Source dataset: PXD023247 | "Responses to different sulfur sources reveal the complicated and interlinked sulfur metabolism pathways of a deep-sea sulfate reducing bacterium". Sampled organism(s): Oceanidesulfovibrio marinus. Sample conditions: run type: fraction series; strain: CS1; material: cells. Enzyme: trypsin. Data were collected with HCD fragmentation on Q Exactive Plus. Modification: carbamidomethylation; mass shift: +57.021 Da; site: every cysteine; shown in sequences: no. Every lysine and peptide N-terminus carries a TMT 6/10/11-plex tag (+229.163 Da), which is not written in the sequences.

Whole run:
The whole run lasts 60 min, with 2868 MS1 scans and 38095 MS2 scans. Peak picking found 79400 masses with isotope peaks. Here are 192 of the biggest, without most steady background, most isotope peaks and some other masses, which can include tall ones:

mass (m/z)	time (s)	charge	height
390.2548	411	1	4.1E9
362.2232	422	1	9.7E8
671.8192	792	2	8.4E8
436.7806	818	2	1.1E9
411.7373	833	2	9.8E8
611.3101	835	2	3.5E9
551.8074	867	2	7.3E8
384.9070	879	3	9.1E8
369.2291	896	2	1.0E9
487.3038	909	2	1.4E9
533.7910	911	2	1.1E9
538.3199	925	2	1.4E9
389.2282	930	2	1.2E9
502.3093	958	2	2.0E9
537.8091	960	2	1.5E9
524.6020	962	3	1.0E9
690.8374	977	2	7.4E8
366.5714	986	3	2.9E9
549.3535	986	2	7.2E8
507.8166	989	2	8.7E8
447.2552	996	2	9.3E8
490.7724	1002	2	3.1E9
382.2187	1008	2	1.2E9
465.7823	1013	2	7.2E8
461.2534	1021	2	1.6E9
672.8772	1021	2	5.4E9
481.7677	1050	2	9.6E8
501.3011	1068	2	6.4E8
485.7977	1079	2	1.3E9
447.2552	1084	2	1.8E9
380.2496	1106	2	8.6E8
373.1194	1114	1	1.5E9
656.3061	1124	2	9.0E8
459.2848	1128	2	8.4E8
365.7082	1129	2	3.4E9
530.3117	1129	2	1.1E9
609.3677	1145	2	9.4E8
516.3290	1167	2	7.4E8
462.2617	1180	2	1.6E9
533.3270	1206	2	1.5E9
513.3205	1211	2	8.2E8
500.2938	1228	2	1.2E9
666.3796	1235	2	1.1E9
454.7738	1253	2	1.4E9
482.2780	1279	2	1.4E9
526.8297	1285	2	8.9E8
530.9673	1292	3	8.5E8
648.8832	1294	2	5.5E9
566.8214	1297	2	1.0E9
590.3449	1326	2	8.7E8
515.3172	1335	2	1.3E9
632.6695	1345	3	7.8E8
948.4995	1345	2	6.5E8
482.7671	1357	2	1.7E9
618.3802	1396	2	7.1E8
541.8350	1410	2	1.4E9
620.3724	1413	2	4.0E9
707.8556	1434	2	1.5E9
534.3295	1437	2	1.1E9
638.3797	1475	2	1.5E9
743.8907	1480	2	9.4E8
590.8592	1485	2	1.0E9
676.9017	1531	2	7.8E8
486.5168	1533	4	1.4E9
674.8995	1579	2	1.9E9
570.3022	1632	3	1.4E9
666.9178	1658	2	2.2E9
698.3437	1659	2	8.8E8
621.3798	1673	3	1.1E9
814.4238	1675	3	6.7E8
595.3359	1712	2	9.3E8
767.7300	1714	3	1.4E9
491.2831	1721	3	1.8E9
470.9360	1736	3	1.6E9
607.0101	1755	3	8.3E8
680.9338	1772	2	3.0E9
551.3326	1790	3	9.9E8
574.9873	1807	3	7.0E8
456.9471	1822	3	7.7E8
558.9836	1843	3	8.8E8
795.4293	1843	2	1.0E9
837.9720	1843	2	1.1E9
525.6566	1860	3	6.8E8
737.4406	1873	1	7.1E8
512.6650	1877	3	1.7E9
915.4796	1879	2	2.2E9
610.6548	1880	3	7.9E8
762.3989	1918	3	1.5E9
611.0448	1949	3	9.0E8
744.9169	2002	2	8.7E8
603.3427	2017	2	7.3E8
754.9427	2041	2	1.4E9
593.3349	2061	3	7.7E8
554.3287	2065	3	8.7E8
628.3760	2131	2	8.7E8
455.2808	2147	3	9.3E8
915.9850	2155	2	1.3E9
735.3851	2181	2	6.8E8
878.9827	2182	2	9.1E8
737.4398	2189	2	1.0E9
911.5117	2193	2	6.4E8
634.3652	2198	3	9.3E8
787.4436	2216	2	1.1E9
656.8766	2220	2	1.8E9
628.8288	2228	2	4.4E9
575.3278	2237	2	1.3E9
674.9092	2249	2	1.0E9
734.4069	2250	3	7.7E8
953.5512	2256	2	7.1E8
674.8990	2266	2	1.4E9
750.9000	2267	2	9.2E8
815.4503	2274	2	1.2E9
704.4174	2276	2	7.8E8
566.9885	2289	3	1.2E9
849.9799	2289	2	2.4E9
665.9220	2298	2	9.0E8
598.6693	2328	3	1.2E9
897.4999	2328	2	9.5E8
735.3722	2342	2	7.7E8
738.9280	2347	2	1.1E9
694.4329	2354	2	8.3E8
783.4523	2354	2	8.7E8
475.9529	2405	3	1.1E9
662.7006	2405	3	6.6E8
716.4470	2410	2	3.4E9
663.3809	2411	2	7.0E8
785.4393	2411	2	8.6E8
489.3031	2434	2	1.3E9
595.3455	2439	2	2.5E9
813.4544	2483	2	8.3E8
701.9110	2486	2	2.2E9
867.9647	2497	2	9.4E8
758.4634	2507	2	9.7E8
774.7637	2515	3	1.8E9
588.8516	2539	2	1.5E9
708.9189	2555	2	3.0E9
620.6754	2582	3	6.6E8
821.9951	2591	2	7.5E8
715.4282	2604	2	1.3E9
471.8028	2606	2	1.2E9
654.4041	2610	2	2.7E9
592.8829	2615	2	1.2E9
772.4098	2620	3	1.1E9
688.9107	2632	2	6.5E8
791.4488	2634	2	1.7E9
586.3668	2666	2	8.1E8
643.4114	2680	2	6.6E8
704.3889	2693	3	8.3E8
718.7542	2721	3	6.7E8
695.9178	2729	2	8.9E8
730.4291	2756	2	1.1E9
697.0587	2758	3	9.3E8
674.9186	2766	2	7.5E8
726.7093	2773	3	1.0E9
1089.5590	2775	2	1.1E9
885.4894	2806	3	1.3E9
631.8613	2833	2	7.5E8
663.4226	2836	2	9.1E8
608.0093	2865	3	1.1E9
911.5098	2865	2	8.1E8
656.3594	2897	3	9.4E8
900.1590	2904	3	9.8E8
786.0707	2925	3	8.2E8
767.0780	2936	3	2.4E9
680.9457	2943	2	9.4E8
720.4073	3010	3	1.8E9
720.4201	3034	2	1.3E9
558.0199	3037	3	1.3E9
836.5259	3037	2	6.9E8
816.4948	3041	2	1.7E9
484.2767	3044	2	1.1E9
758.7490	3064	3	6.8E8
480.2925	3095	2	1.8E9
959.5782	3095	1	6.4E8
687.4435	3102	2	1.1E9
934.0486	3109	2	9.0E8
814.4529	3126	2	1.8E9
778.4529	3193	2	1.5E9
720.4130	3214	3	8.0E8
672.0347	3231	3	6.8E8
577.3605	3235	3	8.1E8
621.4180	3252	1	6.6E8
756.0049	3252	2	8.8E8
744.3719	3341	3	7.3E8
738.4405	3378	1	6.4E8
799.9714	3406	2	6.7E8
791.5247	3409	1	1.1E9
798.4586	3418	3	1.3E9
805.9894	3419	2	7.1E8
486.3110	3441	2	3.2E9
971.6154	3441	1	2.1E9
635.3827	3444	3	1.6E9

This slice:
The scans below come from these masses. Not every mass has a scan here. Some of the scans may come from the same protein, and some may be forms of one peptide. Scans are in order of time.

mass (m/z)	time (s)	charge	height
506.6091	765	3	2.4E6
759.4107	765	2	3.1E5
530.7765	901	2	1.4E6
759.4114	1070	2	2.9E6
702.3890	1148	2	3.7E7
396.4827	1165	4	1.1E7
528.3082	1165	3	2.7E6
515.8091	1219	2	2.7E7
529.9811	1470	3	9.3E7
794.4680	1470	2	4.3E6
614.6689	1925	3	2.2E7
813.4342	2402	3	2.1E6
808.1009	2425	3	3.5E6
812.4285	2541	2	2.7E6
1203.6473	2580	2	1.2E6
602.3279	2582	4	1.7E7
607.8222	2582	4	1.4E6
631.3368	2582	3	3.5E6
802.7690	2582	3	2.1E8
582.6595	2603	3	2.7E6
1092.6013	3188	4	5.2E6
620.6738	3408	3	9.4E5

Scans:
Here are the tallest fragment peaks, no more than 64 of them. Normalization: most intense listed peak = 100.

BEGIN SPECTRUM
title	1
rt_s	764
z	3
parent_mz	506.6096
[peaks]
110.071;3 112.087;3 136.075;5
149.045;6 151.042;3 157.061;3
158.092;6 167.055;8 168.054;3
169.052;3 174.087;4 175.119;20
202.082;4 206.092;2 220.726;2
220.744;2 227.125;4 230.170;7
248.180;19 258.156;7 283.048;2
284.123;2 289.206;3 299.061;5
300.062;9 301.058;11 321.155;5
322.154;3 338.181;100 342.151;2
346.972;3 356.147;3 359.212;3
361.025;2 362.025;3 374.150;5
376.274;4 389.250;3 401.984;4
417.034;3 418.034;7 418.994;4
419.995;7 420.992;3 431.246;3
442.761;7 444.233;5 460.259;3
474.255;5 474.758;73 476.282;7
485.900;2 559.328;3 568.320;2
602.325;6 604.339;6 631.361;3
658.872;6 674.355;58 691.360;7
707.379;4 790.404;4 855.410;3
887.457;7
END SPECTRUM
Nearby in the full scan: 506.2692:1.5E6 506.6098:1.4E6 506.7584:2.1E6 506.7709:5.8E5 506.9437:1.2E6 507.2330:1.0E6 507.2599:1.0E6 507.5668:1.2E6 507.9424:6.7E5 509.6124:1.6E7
Rank 1: NSLSPGEQSTIR - 90%
Source protein: DUF465 domain-containing protein (DQK91_12040, A0A6P1ZIU7)
Assignments: 175.119 (y1), 389.250 (y3), 476.282 (y4), 604.339 (y5), 790.404 (y7), 887.457 (y8), 444.233 (y8 2+), 431.246 (b2), 631.361 (b4), 158.092 (y1-NH3), 112.087 (imm. R-NH3), 230.170 (intact tag)

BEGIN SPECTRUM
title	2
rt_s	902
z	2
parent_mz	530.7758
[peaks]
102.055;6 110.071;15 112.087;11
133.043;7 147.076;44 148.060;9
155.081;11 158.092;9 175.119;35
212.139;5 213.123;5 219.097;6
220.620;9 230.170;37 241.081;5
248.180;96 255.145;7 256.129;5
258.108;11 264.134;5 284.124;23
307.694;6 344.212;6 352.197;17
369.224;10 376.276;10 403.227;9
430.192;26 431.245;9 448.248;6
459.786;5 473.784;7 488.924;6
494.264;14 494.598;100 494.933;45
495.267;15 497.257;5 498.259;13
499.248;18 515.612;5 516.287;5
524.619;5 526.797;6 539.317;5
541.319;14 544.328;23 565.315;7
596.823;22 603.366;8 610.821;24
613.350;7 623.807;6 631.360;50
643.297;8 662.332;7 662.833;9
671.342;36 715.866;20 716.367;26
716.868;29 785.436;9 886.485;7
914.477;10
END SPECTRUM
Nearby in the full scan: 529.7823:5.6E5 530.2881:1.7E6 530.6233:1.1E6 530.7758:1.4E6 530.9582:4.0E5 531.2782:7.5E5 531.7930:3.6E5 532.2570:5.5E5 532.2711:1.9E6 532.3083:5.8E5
Relative to scan 1, this peptide measures about 457.27 Da lighter. Recurring here: that scan's b2 and b4. Shifted by that mass: scan 1's y8 to 430.192 (y4 here).
Rank 1: NSLSPGEQ - 99%
Source protein: DUF465 domain-containing protein (DQK91_12040, A0A6P1ZIU7)
Assignments: 147.076 (y1), 430.192 (y4), 344.212 (b1), 431.245 (b2), 544.328 (b3), 631.360 (b4), 785.436 (b6), 914.477 (b7), 258.108 (y2-H2O), 613.350 (b4-H2O), 603.366 (a4), 886.485 (a7), 102.055 (imm. E), 230.170 (intact tag)

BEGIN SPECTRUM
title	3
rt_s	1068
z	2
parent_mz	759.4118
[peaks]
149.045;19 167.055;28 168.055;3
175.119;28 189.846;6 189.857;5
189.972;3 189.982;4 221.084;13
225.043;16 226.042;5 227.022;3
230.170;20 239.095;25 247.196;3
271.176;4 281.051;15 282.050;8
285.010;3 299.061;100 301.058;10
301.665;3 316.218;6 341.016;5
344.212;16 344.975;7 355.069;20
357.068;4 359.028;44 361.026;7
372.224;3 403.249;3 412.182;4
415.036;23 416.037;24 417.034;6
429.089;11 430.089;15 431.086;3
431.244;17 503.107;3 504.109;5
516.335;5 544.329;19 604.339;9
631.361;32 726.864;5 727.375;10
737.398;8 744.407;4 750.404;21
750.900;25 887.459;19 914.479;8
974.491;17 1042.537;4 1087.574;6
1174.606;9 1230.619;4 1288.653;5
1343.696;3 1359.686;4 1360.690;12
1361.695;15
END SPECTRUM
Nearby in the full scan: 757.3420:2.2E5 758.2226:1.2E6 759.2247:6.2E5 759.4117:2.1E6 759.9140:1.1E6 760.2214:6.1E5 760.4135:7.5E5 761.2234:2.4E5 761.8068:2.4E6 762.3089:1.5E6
Same neutral mass as scan 1, at another charge, but 5 min later. Recurring here: that scan's b2, b4, y1, y5 and y8.
Rank 1: NSLSPGEQSTIR - 99%
Source protein: DUF465 domain-containing protein (DQK91_12040, A0A6P1ZIU7)
Assignments: 175.119 (y1), 604.339 (y5), 887.459 (y8), 974.491 (y9), 1087.574 (y10), 1174.606 (y11), 344.212 (b1), 431.244 (b2), 544.329 (b3), 631.361 (b4), 914.479 (b7), 1042.537 (b8), 1230.619 (b10), 1343.696 (b11), 271.176 (y2-NH3), 372.224 (y3-NH3), 316.218 (a1), 403.249 (a2), 516.335 (a3), 750.404 (p-H2O 2+), 750.900 (p-NH3 2+), 412.182 (internal-PGEQ), 230.170 (intact tag)

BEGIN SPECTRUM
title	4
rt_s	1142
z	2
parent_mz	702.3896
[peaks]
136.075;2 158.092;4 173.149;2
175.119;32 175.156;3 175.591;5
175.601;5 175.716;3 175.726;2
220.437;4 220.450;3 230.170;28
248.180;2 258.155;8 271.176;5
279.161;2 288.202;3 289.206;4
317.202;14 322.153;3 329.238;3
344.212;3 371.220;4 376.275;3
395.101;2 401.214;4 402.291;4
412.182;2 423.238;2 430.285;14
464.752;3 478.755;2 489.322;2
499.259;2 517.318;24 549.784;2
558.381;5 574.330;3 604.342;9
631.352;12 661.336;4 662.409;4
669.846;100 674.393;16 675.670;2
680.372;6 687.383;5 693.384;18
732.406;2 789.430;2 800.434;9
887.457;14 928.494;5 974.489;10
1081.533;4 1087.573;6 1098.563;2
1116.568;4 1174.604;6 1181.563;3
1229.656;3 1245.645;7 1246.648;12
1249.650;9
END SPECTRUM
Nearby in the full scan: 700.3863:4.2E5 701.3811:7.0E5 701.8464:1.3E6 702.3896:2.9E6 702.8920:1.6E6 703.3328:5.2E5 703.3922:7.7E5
Relative to scan 1, the neutral mass is about 114.04 Da lighter. Shared peaks include scan 1's y1, y5 and y8. Moved by the same mass: that scan's b2 to 317.202 (b1 here), b4 to 517.318 (b3 here).
Rank 1: SLSPGEQSTIR - 99%
Source protein: DUF465 domain-containing protein (DQK91_12040, A0A6P1ZIU7)
Assignments: 175.119 (y1), 288.202 (y2), 604.342 (y5), 887.457 (y8), 974.489 (y9), 1087.573 (y10), 317.202 (b1), 430.285 (b2), 517.318 (b3), 800.434 (b6), 928.494 (b7), 1116.568 (b9), 1229.656 (b10), 158.092 (y1-NH3), 271.176 (y2-NH3), 1098.563 (b9-H2O), 289.206 (a1), 402.291 (a2), 489.322 (a3), 693.384 (p-H2O 2+), 412.182 (internal-PGEQ), 230.170 (intact tag)

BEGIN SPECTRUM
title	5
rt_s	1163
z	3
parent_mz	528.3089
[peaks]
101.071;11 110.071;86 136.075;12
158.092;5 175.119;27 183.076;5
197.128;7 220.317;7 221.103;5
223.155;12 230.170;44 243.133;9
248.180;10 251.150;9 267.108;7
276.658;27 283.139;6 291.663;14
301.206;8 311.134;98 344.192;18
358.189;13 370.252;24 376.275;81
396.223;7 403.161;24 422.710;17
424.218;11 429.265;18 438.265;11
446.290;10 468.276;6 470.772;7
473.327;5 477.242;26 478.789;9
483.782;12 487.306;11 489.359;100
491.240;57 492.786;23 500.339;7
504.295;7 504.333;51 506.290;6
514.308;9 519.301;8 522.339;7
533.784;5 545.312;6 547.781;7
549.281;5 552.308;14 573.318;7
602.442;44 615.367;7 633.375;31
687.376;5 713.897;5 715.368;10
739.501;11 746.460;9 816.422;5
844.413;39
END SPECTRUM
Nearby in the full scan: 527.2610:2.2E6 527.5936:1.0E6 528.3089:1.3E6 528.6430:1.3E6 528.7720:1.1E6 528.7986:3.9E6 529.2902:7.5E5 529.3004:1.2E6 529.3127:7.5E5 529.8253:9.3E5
Rank 1: AHNYEHILK - 99%
Source protein: Phosphoenolpyruvate synthase (DQK91_06945, A0A6P1ZK04)
Assignments: 376.275 (y1), 489.359 (y2), 602.442 (y3), 739.501 (y4), 370.252 (y4 2+), 301.206 (b1), 438.265 (b2), 552.308 (b3), 276.658 (b3 2+), 715.368 (b4), 358.189 (b4 2+), 844.413 (b5), 422.710 (b5 2+), 491.240 (b6 2+), 547.781 (b7 2+), 687.376 (a4), 816.422 (a5), 223.155 (internal-HI-CO), 251.150 (internal-HI), 267.108 (internal-EH), 110.071 (imm. H), 136.075 (imm. Y), 230.170 (intact tag)

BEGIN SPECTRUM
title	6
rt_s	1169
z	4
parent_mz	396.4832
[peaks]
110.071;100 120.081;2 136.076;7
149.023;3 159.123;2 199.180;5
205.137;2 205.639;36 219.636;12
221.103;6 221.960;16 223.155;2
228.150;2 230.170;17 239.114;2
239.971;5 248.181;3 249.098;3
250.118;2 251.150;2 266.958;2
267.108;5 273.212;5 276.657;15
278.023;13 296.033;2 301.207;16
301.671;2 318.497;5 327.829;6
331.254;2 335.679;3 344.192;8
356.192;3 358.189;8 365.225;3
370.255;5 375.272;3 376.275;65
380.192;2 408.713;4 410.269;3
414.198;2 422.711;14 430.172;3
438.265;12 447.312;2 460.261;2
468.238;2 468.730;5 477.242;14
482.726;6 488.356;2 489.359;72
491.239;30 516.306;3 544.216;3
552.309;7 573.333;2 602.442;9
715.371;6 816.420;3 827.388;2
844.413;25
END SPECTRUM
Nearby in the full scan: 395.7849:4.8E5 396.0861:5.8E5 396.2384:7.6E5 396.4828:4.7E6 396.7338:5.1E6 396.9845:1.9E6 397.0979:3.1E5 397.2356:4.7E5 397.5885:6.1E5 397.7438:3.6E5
The same neutral mass as scan 5, in a different charge state and at about the same time. The peaks in common include that scan's b4 2+, b5, b5 2+, b6 2+, y1, y2, y3 and y4 2+.
Rank 1: AHNYEHILK - 99%
Source protein: Phosphoenolpyruvate synthase (DQK91_06945, A0A6P1ZK04)
Assignments: 376.275 (y1), 489.359 (y2), 602.442 (y3), 370.255 (y4 2+), 516.306 (y6 2+), 573.333 (y7 2+), 301.207 (b1), 438.265 (b2), 219.636 (b2 2+), 552.309 (b3), 276.657 (b3 2+), 715.371 (b4), 358.189 (b4 2+), 844.413 (b5), 422.711 (b5 2+), 491.239 (b6 2+), 327.829 (b6 3+), 827.388 (b5-NH3), 414.198 (b5-NH3 2+), 482.726 (b6-NH3 2+), 273.212 (a1), 410.269 (a2), 816.420 (a5), 223.155 (internal-HI-CO), 239.114 (internal-EH-CO), 249.098 (internal-EH-H2O), 251.150 (internal-HI), 267.108 (internal-EH), 380.192 (internal-EHI), 430.172 (internal-YEH), 544.216 (internal-HNYE), 110.071 (imm. H), 136.076 (imm. Y), 230.170 (intact tag)

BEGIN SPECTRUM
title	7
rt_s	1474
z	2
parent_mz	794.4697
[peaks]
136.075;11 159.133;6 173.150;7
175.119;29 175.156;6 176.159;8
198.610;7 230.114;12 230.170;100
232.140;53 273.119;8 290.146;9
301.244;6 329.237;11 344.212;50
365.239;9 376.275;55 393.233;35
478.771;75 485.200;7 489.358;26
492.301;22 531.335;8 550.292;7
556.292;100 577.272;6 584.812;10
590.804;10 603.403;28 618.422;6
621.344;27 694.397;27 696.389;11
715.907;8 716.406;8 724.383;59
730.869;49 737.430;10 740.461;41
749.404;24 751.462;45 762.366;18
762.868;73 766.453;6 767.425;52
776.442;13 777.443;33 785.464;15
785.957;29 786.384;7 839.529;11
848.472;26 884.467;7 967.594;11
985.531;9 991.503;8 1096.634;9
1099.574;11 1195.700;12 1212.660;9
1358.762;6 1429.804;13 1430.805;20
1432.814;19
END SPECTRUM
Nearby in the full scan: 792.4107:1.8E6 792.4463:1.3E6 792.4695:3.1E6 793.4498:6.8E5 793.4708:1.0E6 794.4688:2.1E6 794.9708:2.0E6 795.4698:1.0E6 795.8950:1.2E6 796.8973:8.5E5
Rank 1: YVEQVHNLK - 99%
Source protein: Phosphoenolpyruvate synthase (DQK91_06945, A0A6P1ZK04)
Assignments: 376.275 (y1), 489.358 (y2), 603.403 (y3), 740.461 (y4), 839.529 (y5), 967.594 (y6), 1096.634 (y7), 1195.700 (y8), 393.233 (b1), 492.301 (b2), 621.344 (b3), 749.404 (b4), 848.472 (b5), 985.531 (b6), 1099.574 (b7), 550.292 (b7 2+), 1212.660 (b8), 365.239 (a1), 785.464 (p-H2O 2+), 785.957 (p-NH3 2+), 136.075 (imm. Y), 230.170 (intact tag)

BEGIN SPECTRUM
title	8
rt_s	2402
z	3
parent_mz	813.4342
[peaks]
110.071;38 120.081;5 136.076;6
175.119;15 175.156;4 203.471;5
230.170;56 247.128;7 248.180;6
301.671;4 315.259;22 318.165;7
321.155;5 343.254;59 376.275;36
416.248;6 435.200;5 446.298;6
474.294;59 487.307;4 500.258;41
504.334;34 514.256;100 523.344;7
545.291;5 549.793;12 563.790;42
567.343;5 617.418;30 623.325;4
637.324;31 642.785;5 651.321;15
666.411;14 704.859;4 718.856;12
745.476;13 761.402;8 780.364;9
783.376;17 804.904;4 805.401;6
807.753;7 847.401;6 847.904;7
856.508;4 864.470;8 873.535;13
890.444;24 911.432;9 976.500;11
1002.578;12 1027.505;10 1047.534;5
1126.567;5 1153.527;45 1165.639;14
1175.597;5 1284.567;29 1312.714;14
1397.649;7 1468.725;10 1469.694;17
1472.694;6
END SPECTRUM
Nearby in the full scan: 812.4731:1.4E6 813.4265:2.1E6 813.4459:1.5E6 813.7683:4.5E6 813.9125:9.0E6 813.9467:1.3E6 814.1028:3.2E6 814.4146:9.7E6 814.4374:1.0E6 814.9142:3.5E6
Rank 1: ALW[+31.9898]EEHVFYEQQLQK - 80%
Source protein: DUF465 domain-containing protein (DQK91_12040, A0A6P1ZIU7), if the peptide is right
Assignments: 376.275 (y1), 504.334 (y2), 617.418 (y3), 745.476 (y4), 873.535 (y5), 1002.578 (y6), 1165.639 (y7), 1312.714 (y8), 761.402 (b4), 890.444 (b5), 1027.505 (b6), 514.256 (b6 2+), 1126.567 (b7), 563.790 (b7 2+), 637.324 (b8 2+), 718.856 (b9 2+), 783.376 (b10 2+), 847.401 (b11 2+), 911.432 (b12 2+), 487.307 (y2-NH3), 856.508 (y5-NH3), 807.753 (p-NH3 3+), 110.071 (imm. H), 120.081 (imm. F), 136.076 (imm. Y), 230.170 (intact tag), 847.904 (b11 2+ isotope)

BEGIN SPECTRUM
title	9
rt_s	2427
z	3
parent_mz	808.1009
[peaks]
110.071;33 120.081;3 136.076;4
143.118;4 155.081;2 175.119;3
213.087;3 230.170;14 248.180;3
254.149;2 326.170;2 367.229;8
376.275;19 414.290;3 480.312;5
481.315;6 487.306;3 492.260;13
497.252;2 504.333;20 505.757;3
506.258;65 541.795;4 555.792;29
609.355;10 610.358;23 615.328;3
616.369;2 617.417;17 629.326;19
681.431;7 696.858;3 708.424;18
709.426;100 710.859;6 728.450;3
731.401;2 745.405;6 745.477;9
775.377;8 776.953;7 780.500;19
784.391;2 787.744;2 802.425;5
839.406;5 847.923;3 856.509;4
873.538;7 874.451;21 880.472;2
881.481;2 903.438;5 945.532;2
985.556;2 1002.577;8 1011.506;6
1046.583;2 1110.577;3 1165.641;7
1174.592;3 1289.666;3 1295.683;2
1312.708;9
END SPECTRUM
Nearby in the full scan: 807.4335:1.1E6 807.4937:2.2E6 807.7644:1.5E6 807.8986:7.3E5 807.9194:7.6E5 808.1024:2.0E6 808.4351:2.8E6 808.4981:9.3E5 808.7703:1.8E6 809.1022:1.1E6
Rank 1: ALW[+15.9949]EEHVFYEQQLQK - 90%
Source protein: DUF465 domain-containing protein (DQK91_12040, A0A6P1ZIU7)
Assignments: 376.275 (y1), 504.333 (y2), 617.417 (y3), 745.477 (y4), 873.538 (y5), 1002.577 (y6), 1165.641 (y7), 1312.708 (y8), 414.290 (b2), 616.369 (b3), 745.405 (b4), 874.451 (b5), 1011.506 (b6), 506.258 (b6 2+), 1110.577 (b7), 555.792 (b7 2+), 629.326 (b8 2+), 710.859 (b9 2+), 775.377 (b10 2+), 839.406 (b11 2+), 903.438 (b12 2+), 487.306 (y2-NH3), 728.450 (y4-NH3), 856.509 (y5-NH3), 985.556 (y6-NH3), 1295.683 (y8-NH3), 497.252 (b6-H2O 2+), 802.425 (p-NH3 3+), 110.071 (imm. H), 120.081 (imm. F), 136.076 (imm. Y), 230.170 (intact tag)

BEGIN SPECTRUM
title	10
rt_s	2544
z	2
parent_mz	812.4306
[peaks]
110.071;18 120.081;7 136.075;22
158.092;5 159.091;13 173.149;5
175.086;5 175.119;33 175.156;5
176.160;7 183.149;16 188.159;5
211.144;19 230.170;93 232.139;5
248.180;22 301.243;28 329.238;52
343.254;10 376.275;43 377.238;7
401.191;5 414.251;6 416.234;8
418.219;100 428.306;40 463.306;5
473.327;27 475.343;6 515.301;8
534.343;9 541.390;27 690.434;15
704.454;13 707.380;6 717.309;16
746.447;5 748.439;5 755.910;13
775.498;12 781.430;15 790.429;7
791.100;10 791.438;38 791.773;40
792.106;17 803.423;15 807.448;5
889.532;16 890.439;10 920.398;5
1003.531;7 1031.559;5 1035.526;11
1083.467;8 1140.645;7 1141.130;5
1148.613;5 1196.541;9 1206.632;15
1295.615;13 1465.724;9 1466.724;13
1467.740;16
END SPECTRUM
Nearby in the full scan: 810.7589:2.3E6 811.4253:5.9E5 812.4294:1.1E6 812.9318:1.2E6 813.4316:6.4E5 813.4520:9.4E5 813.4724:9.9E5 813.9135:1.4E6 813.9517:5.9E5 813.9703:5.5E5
Rank 1: VVIYANW[+15.9949]DWGR - 75%
Source protein: Phosphoenolpyruvate synthase (DQK91_06945, A0A6P1ZK04), if the peptide is right
Assignments: 175.119 (y1), 232.139 (y2), 418.219 (y3), 920.398 (y7), 1083.467 (y8), 1196.541 (y9), 1295.615 (y10), 329.238 (b1), 428.306 (b2), 541.390 (b3), 704.454 (b4), 889.532 (b6), 1206.632 (b8), 158.092 (y1-NH3), 401.191 (y3-NH3), 717.309 (y5-H2O), 301.243 (a1), 803.423 (p-H2O 2+), 136.075 (imm. Y), 159.091 (imm. W), 230.170 (intact tag)

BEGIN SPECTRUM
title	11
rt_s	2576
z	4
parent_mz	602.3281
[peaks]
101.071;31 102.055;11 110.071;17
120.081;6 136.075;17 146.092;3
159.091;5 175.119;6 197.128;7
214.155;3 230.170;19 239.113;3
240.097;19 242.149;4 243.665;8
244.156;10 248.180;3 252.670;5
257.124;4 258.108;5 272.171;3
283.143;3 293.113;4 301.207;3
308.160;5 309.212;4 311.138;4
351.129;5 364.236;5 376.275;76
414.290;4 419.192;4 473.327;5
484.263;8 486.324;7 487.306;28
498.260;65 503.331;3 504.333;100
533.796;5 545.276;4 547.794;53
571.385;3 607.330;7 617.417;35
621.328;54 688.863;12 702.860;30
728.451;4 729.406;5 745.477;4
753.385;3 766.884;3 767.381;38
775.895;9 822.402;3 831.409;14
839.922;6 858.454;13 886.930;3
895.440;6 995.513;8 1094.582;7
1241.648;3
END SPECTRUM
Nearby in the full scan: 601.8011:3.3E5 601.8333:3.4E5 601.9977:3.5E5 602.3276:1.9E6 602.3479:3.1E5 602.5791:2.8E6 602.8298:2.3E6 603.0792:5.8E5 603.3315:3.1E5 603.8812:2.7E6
Compared with scan 9, this peptide measures about 16.00 Da lighter. Recurring here: scan 9's b2, y1, y2, y3 and y4. Moved by the same mass, divided by the ion's charge: scan 9's b4 to 729.406, b5 to 858.454, b6 to 995.513, b6 2+ to 498.260, b7 to 1094.582.
Rank 1: ALWEEHVFYEQQLQK - 99%
Source protein: DUF465 domain-containing protein (DQK91_12040, A0A6P1ZIU7)
Assignments: 376.275 (y1), 504.333 (y2), 252.670 (y2 2+), 617.417 (y3), 309.212 (y3 2+), 745.477 (y4), 301.207 (b1), 414.290 (b2), 729.406 (b4), 858.454 (b5), 995.513 (b6), 498.260 (b6 2+), 1094.582 (b7), 547.794 (b7 2+), 1241.648 (b8), 621.328 (b8 2+), 702.860 (b9 2+), 767.381 (b10 2+), 831.409 (b11 2+), 895.440 (b12 2+), 486.324 (y2-H2O), 487.306 (y2-NH3), 244.156 (y2-NH3 2+), 728.451 (y4-NH3), 822.402 (b11-H2O 2+), 886.930 (b12-NH3 2+), 214.155 (internal-QL-CO), 240.097 (internal-EQ-H2O), 242.149 (internal-QL), 257.124 (internal-QQ), 258.108 (internal-EQ), 283.143 (internal-FY-CO), 293.113 (internal-YE), 311.138 (internal-FY), 101.071 (imm. Q), 102.055 (imm. E), 110.071 (imm. H), 120.081 (imm. F), 136.075 (imm. Y), 159.091 (imm. W), 230.170 (intact tag)

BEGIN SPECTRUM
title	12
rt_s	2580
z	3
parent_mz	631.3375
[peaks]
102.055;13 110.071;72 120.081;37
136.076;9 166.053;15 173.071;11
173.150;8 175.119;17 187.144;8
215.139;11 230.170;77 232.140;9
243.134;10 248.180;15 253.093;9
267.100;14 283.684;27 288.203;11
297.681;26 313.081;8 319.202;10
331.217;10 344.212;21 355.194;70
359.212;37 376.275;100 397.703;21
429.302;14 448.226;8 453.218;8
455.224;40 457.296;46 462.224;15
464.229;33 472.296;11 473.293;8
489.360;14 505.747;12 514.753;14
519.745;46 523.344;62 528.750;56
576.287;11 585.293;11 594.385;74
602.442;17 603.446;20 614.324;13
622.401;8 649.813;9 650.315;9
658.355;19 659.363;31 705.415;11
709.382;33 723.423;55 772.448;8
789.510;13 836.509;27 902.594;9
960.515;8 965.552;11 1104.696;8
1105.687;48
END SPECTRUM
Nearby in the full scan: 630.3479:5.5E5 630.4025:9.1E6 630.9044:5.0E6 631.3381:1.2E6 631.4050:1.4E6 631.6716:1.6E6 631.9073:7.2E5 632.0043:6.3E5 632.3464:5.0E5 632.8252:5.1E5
Rank 1: NIHDW[+31.9898]ELEAFK - 90%
Source protein: Phosphoenolpyruvate synthase (DQK91_06945, A0A6P1ZK04)
Assignments: 376.275 (y1), 523.344 (y2), 594.385 (y3), 723.423 (y4), 836.509 (y5), 965.552 (y6), 344.212 (b1), 457.296 (b2), 297.681 (b3 2+), 709.382 (b4), 355.194 (b4 2+), 464.229 (b5 2+), 528.750 (b6 2+), 585.293 (b7 2+), 649.813 (b8 2+), 705.415 (y4-H2O), 455.224 (b5-H2O 2+), 519.745 (b6-H2O 2+), 576.287 (b7-H2O 2+), 429.302 (a2), 215.139 (internal-EL-CO), 243.134 (internal-EL), 253.093 (internal-HD), 102.055 (imm. E), 110.071 (imm. H), 120.081 (imm. F), 230.170 (intact tag), 650.315 (b8 2+ isotope)

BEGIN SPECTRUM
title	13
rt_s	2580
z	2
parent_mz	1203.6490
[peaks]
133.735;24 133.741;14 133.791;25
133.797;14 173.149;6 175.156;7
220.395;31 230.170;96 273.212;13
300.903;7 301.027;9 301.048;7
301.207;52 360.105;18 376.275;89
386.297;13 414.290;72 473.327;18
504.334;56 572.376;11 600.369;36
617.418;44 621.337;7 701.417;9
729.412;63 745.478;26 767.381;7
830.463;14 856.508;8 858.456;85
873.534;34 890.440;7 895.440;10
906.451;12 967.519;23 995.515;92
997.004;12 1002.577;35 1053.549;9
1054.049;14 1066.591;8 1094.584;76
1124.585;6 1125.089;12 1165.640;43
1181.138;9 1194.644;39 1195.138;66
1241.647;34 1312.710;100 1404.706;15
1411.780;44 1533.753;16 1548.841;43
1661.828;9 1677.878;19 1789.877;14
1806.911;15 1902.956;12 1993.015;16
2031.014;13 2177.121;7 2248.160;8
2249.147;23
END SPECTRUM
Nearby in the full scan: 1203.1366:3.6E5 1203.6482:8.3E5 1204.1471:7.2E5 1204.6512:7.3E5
Same neutral mass as scan 11, in a different charge state and at about the same time. Shared peaks include that scan's b7, b8, b10 2+, b12 2+, y1, y2, y3 and y4.
Rank 1: ALWEEHVFYEQQLQK - 99%
Source protein: DUF465 domain-containing protein (DQK91_12040, A0A6P1ZIU7)
Assignments: 376.275 (y1), 504.334 (y2), 617.418 (y3), 745.478 (y4), 873.534 (y5), 1002.577 (y6), 1165.640 (y7), 1312.710 (y8), 1411.780 (y9), 1548.841 (y10), 1677.878 (y11), 1806.911 (y12), 1993.015 (y13), 997.004 (y13 2+), 1053.549 (y14 2+), 301.207 (b1), 414.290 (b2), 600.369 (b3), 729.412 (b4), 858.456 (b5), 995.515 (b6), 1094.584 (b7), 1241.647 (b8), 1404.706 (b9), 1533.753 (b10), 767.381 (b10 2+), 1661.828 (b11), 1789.877 (b12), 895.440 (b12 2+), 1902.956 (b13), 2031.014 (b14), 856.508 (y5-NH3), 273.212 (a1), 386.297 (a2), 572.376 (a3), 701.417 (a4), 830.463 (a5), 967.519 (a6), 1066.591 (a7), 1194.644 (p-H2O 2+), 1195.138 (p-NH3 2+), 230.170 (intact tag), 1054.049 (y14 2+ isotope)

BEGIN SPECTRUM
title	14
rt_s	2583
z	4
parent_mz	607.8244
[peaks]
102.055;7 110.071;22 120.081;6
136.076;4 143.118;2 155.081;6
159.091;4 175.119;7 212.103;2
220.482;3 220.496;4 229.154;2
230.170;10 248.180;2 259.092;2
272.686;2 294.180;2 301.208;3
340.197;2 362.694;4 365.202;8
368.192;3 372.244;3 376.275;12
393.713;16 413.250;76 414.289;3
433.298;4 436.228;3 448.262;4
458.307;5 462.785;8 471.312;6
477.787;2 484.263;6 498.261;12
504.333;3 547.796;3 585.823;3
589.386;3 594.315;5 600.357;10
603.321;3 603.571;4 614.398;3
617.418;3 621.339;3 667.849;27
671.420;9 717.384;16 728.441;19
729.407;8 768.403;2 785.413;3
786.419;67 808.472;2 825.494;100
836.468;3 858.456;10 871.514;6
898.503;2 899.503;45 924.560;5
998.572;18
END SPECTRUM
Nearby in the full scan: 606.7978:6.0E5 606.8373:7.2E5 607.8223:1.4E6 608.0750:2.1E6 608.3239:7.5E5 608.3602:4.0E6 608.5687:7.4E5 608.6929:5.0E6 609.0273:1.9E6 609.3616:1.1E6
Relative to scan 13, this peptide measures about 21.99 Da heavier. Shared peaks include that scan's b1, b2, b4, b5, y1, y2 and y3.
Rank 1: ALWEEHVFYEQQLQK, carrying a sodium ion in place of a proton (+21.982 Da) at an undetermined site - 90%
Source protein: DUF465 domain-containing protein (DQK91_12040, A0A6P1ZIU7)
Assignments: 376.275 (y1), 504.333 (y2), 617.418 (y3), 594.315 (y7 2+), 667.849 (y8 2+), 717.384 (y9 2+), 301.208 (b1), 414.289 (b2), 729.407 (b4), 858.456 (b5), 498.261 (b6 2+), 547.796 (b7 2+), 603.321 (p-H2O 4+), 603.571 (p-NH3 4+), 102.055 (imm. E), 110.071 (imm. H), 120.081 (imm. F), 136.076 (imm. Y), 159.091 (imm. W), 230.170 (intact tag)

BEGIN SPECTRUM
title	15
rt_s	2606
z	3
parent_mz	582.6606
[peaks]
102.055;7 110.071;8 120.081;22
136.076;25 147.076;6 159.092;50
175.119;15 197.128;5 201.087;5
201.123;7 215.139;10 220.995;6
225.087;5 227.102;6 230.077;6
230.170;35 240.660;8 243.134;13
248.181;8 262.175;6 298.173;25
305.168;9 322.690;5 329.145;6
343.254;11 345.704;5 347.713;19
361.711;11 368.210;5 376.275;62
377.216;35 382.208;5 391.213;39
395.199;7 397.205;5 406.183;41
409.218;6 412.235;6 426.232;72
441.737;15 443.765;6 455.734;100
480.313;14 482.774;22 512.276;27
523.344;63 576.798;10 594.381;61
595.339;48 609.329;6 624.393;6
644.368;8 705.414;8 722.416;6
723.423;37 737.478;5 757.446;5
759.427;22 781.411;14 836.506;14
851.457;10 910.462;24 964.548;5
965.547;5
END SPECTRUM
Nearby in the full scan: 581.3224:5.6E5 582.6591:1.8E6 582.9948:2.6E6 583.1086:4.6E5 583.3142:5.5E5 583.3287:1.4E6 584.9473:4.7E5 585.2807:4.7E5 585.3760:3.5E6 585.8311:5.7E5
Relative to scan 12, this peptide measures about 146.03 Da lighter. The peaks in common include scan 12's y1, y2, y3, y4, y5 and y6. Shifted by that mass, divided by the ion's charge: that scan's b5 2+ to 391.213 (b4 2+ here), b6 2+ to 455.734 (b5 2+ here), b7 2+ to 512.276 (b6 2+ here), b8 2+ to 576.798 (b7 2+ here).
Rank 1: IHDWELEAFK - 99%
Source protein: Phosphoenolpyruvate synthase (DQK91_06945, A0A6P1ZK04)
Assignments: 376.275 (y1), 523.344 (y2), 262.175 (y2 2+), 594.381 (y3), 723.423 (y4), 836.506 (y5), 965.547 (y6), 343.254 (b1), 480.313 (b2), 240.660 (b2 2+), 595.339 (b3), 298.173 (b3 2+), 781.411 (b4), 391.213 (b4 2+), 910.462 (b5), 455.734 (b5 2+), 512.276 (b6 2+), 576.798 (b7 2+), 705.414 (y4-H2O), 382.208 (b4-H2O 2+), 201.087 (internal-EA), 215.139 (internal-EL-CO), 243.134 (internal-EL), 102.055 (imm. E), 110.071 (imm. H), 120.081 (imm. F), 159.092 (imm. W), 230.170 (intact tag)

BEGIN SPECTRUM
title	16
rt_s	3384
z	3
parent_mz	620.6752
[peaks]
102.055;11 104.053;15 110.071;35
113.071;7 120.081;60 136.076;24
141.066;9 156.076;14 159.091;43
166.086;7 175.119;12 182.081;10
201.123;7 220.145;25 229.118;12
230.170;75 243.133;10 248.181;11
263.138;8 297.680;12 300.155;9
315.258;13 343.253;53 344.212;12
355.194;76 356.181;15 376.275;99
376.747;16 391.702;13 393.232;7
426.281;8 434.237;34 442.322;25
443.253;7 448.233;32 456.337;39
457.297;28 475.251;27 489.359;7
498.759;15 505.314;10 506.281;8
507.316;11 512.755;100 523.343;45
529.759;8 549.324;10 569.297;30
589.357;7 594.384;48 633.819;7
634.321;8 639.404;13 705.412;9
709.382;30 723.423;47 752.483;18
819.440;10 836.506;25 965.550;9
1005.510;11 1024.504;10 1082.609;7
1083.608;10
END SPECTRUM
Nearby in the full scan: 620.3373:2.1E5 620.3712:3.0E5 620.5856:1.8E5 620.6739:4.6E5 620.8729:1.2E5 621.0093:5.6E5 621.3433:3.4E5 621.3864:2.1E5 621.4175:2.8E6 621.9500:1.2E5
Against scan 12, the neutral mass is about 31.99 Da lighter. Shared peaks include scan 12's b4, b4 2+, y1, y2, y3, y4, y5 and y6. Shifted by that mass, divided by the ion's charge: that scan's b5 2+ to 448.233, b6 2+ to 512.755, b7 2+ to 569.297, b8 2+ to 633.819.
Rank 1: NIHDWELEAFK - 99%
Source protein: Phosphoenolpyruvate synthase (DQK91_06945, A0A6P1ZK04)
Assignments: 376.275 (y1), 523.343 (y2), 594.384 (y3), 723.423 (y4), 836.506 (y5), 965.550 (y6), 344.212 (b1), 457.297 (b2), 297.680 (b3 2+), 709.382 (b4), 355.194 (b4 2+), 448.233 (b5 2+), 1024.504 (b6), 512.755 (b6 2+), 569.297 (b7 2+), 633.819 (b8 2+), 705.412 (y4-H2O), 243.133 (internal-EL), 102.055 (imm. E), 110.071 (imm. H), 120.081 (imm. F), 159.091 (imm. W), 230.170 (intact tag), 634.321 (b8 2+ isotope)

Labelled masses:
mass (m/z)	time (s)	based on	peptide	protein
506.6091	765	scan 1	NSLSPGEQSTIR	DUF465 domain-containing protein (A0A6P1ZIU7)
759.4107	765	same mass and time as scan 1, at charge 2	NSLSPGEQSTIR	DUF465 domain-containing protein (A0A6P1ZIU7)
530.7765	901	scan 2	NSLSPGEQ	DUF465 domain-containing protein (A0A6P1ZIU7)
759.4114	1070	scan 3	NSLSPGEQSTIR	DUF465 domain-containing protein (A0A6P1ZIU7)
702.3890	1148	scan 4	SLSPGEQSTIR	DUF465 domain-containing protein (A0A6P1ZIU7)
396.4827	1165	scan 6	AHNYEHILK	Phosphoenolpyruvate synthase (A0A6P1ZK04)
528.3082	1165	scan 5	AHNYEHILK	Phosphoenolpyruvate synthase (A0A6P1ZK04)
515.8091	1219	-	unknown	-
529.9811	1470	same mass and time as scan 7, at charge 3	YVEQVHNLK	Phosphoenolpyruvate synthase (A0A6P1ZK04)
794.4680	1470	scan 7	YVEQVHNLK	Phosphoenolpyruvate synthase (A0A6P1ZK04)
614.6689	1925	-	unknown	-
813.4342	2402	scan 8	ALW[+31.9898]EEHVFYEQQLQK (uncertain)	DUF465 domain-containing protein (A0A6P1ZIU7), if the peptide is right
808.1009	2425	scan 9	ALW[+15.9949]EEHVFYEQQLQK	DUF465 domain-containing protein (A0A6P1ZIU7)
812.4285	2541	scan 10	VVIYANW[+15.9949]DWGR (uncertain)	Phosphoenolpyruvate synthase (A0A6P1ZK04), if the peptide is right
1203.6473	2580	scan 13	ALWEEHVFYEQQLQK	DUF465 domain-containing protein (A0A6P1ZIU7)
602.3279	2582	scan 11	ALWEEHVFYEQQLQK	DUF465 domain-containing protein (A0A6P1ZIU7)
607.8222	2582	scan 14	ALWEEHVFYEQQLQK and a sodium ion in place of a proton (+21.982 Da), position not fixed by the fragments	DUF465 domain-containing protein (A0A6P1ZIU7)
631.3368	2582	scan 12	NIHDW[+31.9898]ELEAFK	Phosphoenolpyruvate synthase (A0A6P1ZK04)
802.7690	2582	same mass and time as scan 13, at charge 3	ALWEEHVFYEQQLQK	DUF465 domain-containing protein (A0A6P1ZIU7)
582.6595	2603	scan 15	IHDWELEAFK	Phosphoenolpyruvate synthase (A0A6P1ZK04)
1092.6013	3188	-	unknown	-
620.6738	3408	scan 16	NIHDWELEAFK	Phosphoenolpyruvate synthase (A0A6P1ZK04)

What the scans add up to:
- Scans 1, 2, 3, 4, 9, 11, 13 and 14: 4 peptides of DUF465 domain-containing protein (DQK91_12040, A0A6P1ZIU7). These scans cover residues 21-35 and 40-51 of its 76 residues. Scan 8 may belong here too.
- Scans 5, 6, 7, 12, 15 and 16: 4 peptides of Phosphoenolpyruvate synthase (DQK91_06945, A0A6P1ZK04). These scans cover residues 906-916, 946-954 and 1105-1113 of its 1201 residues. Scan 10 may belong here too.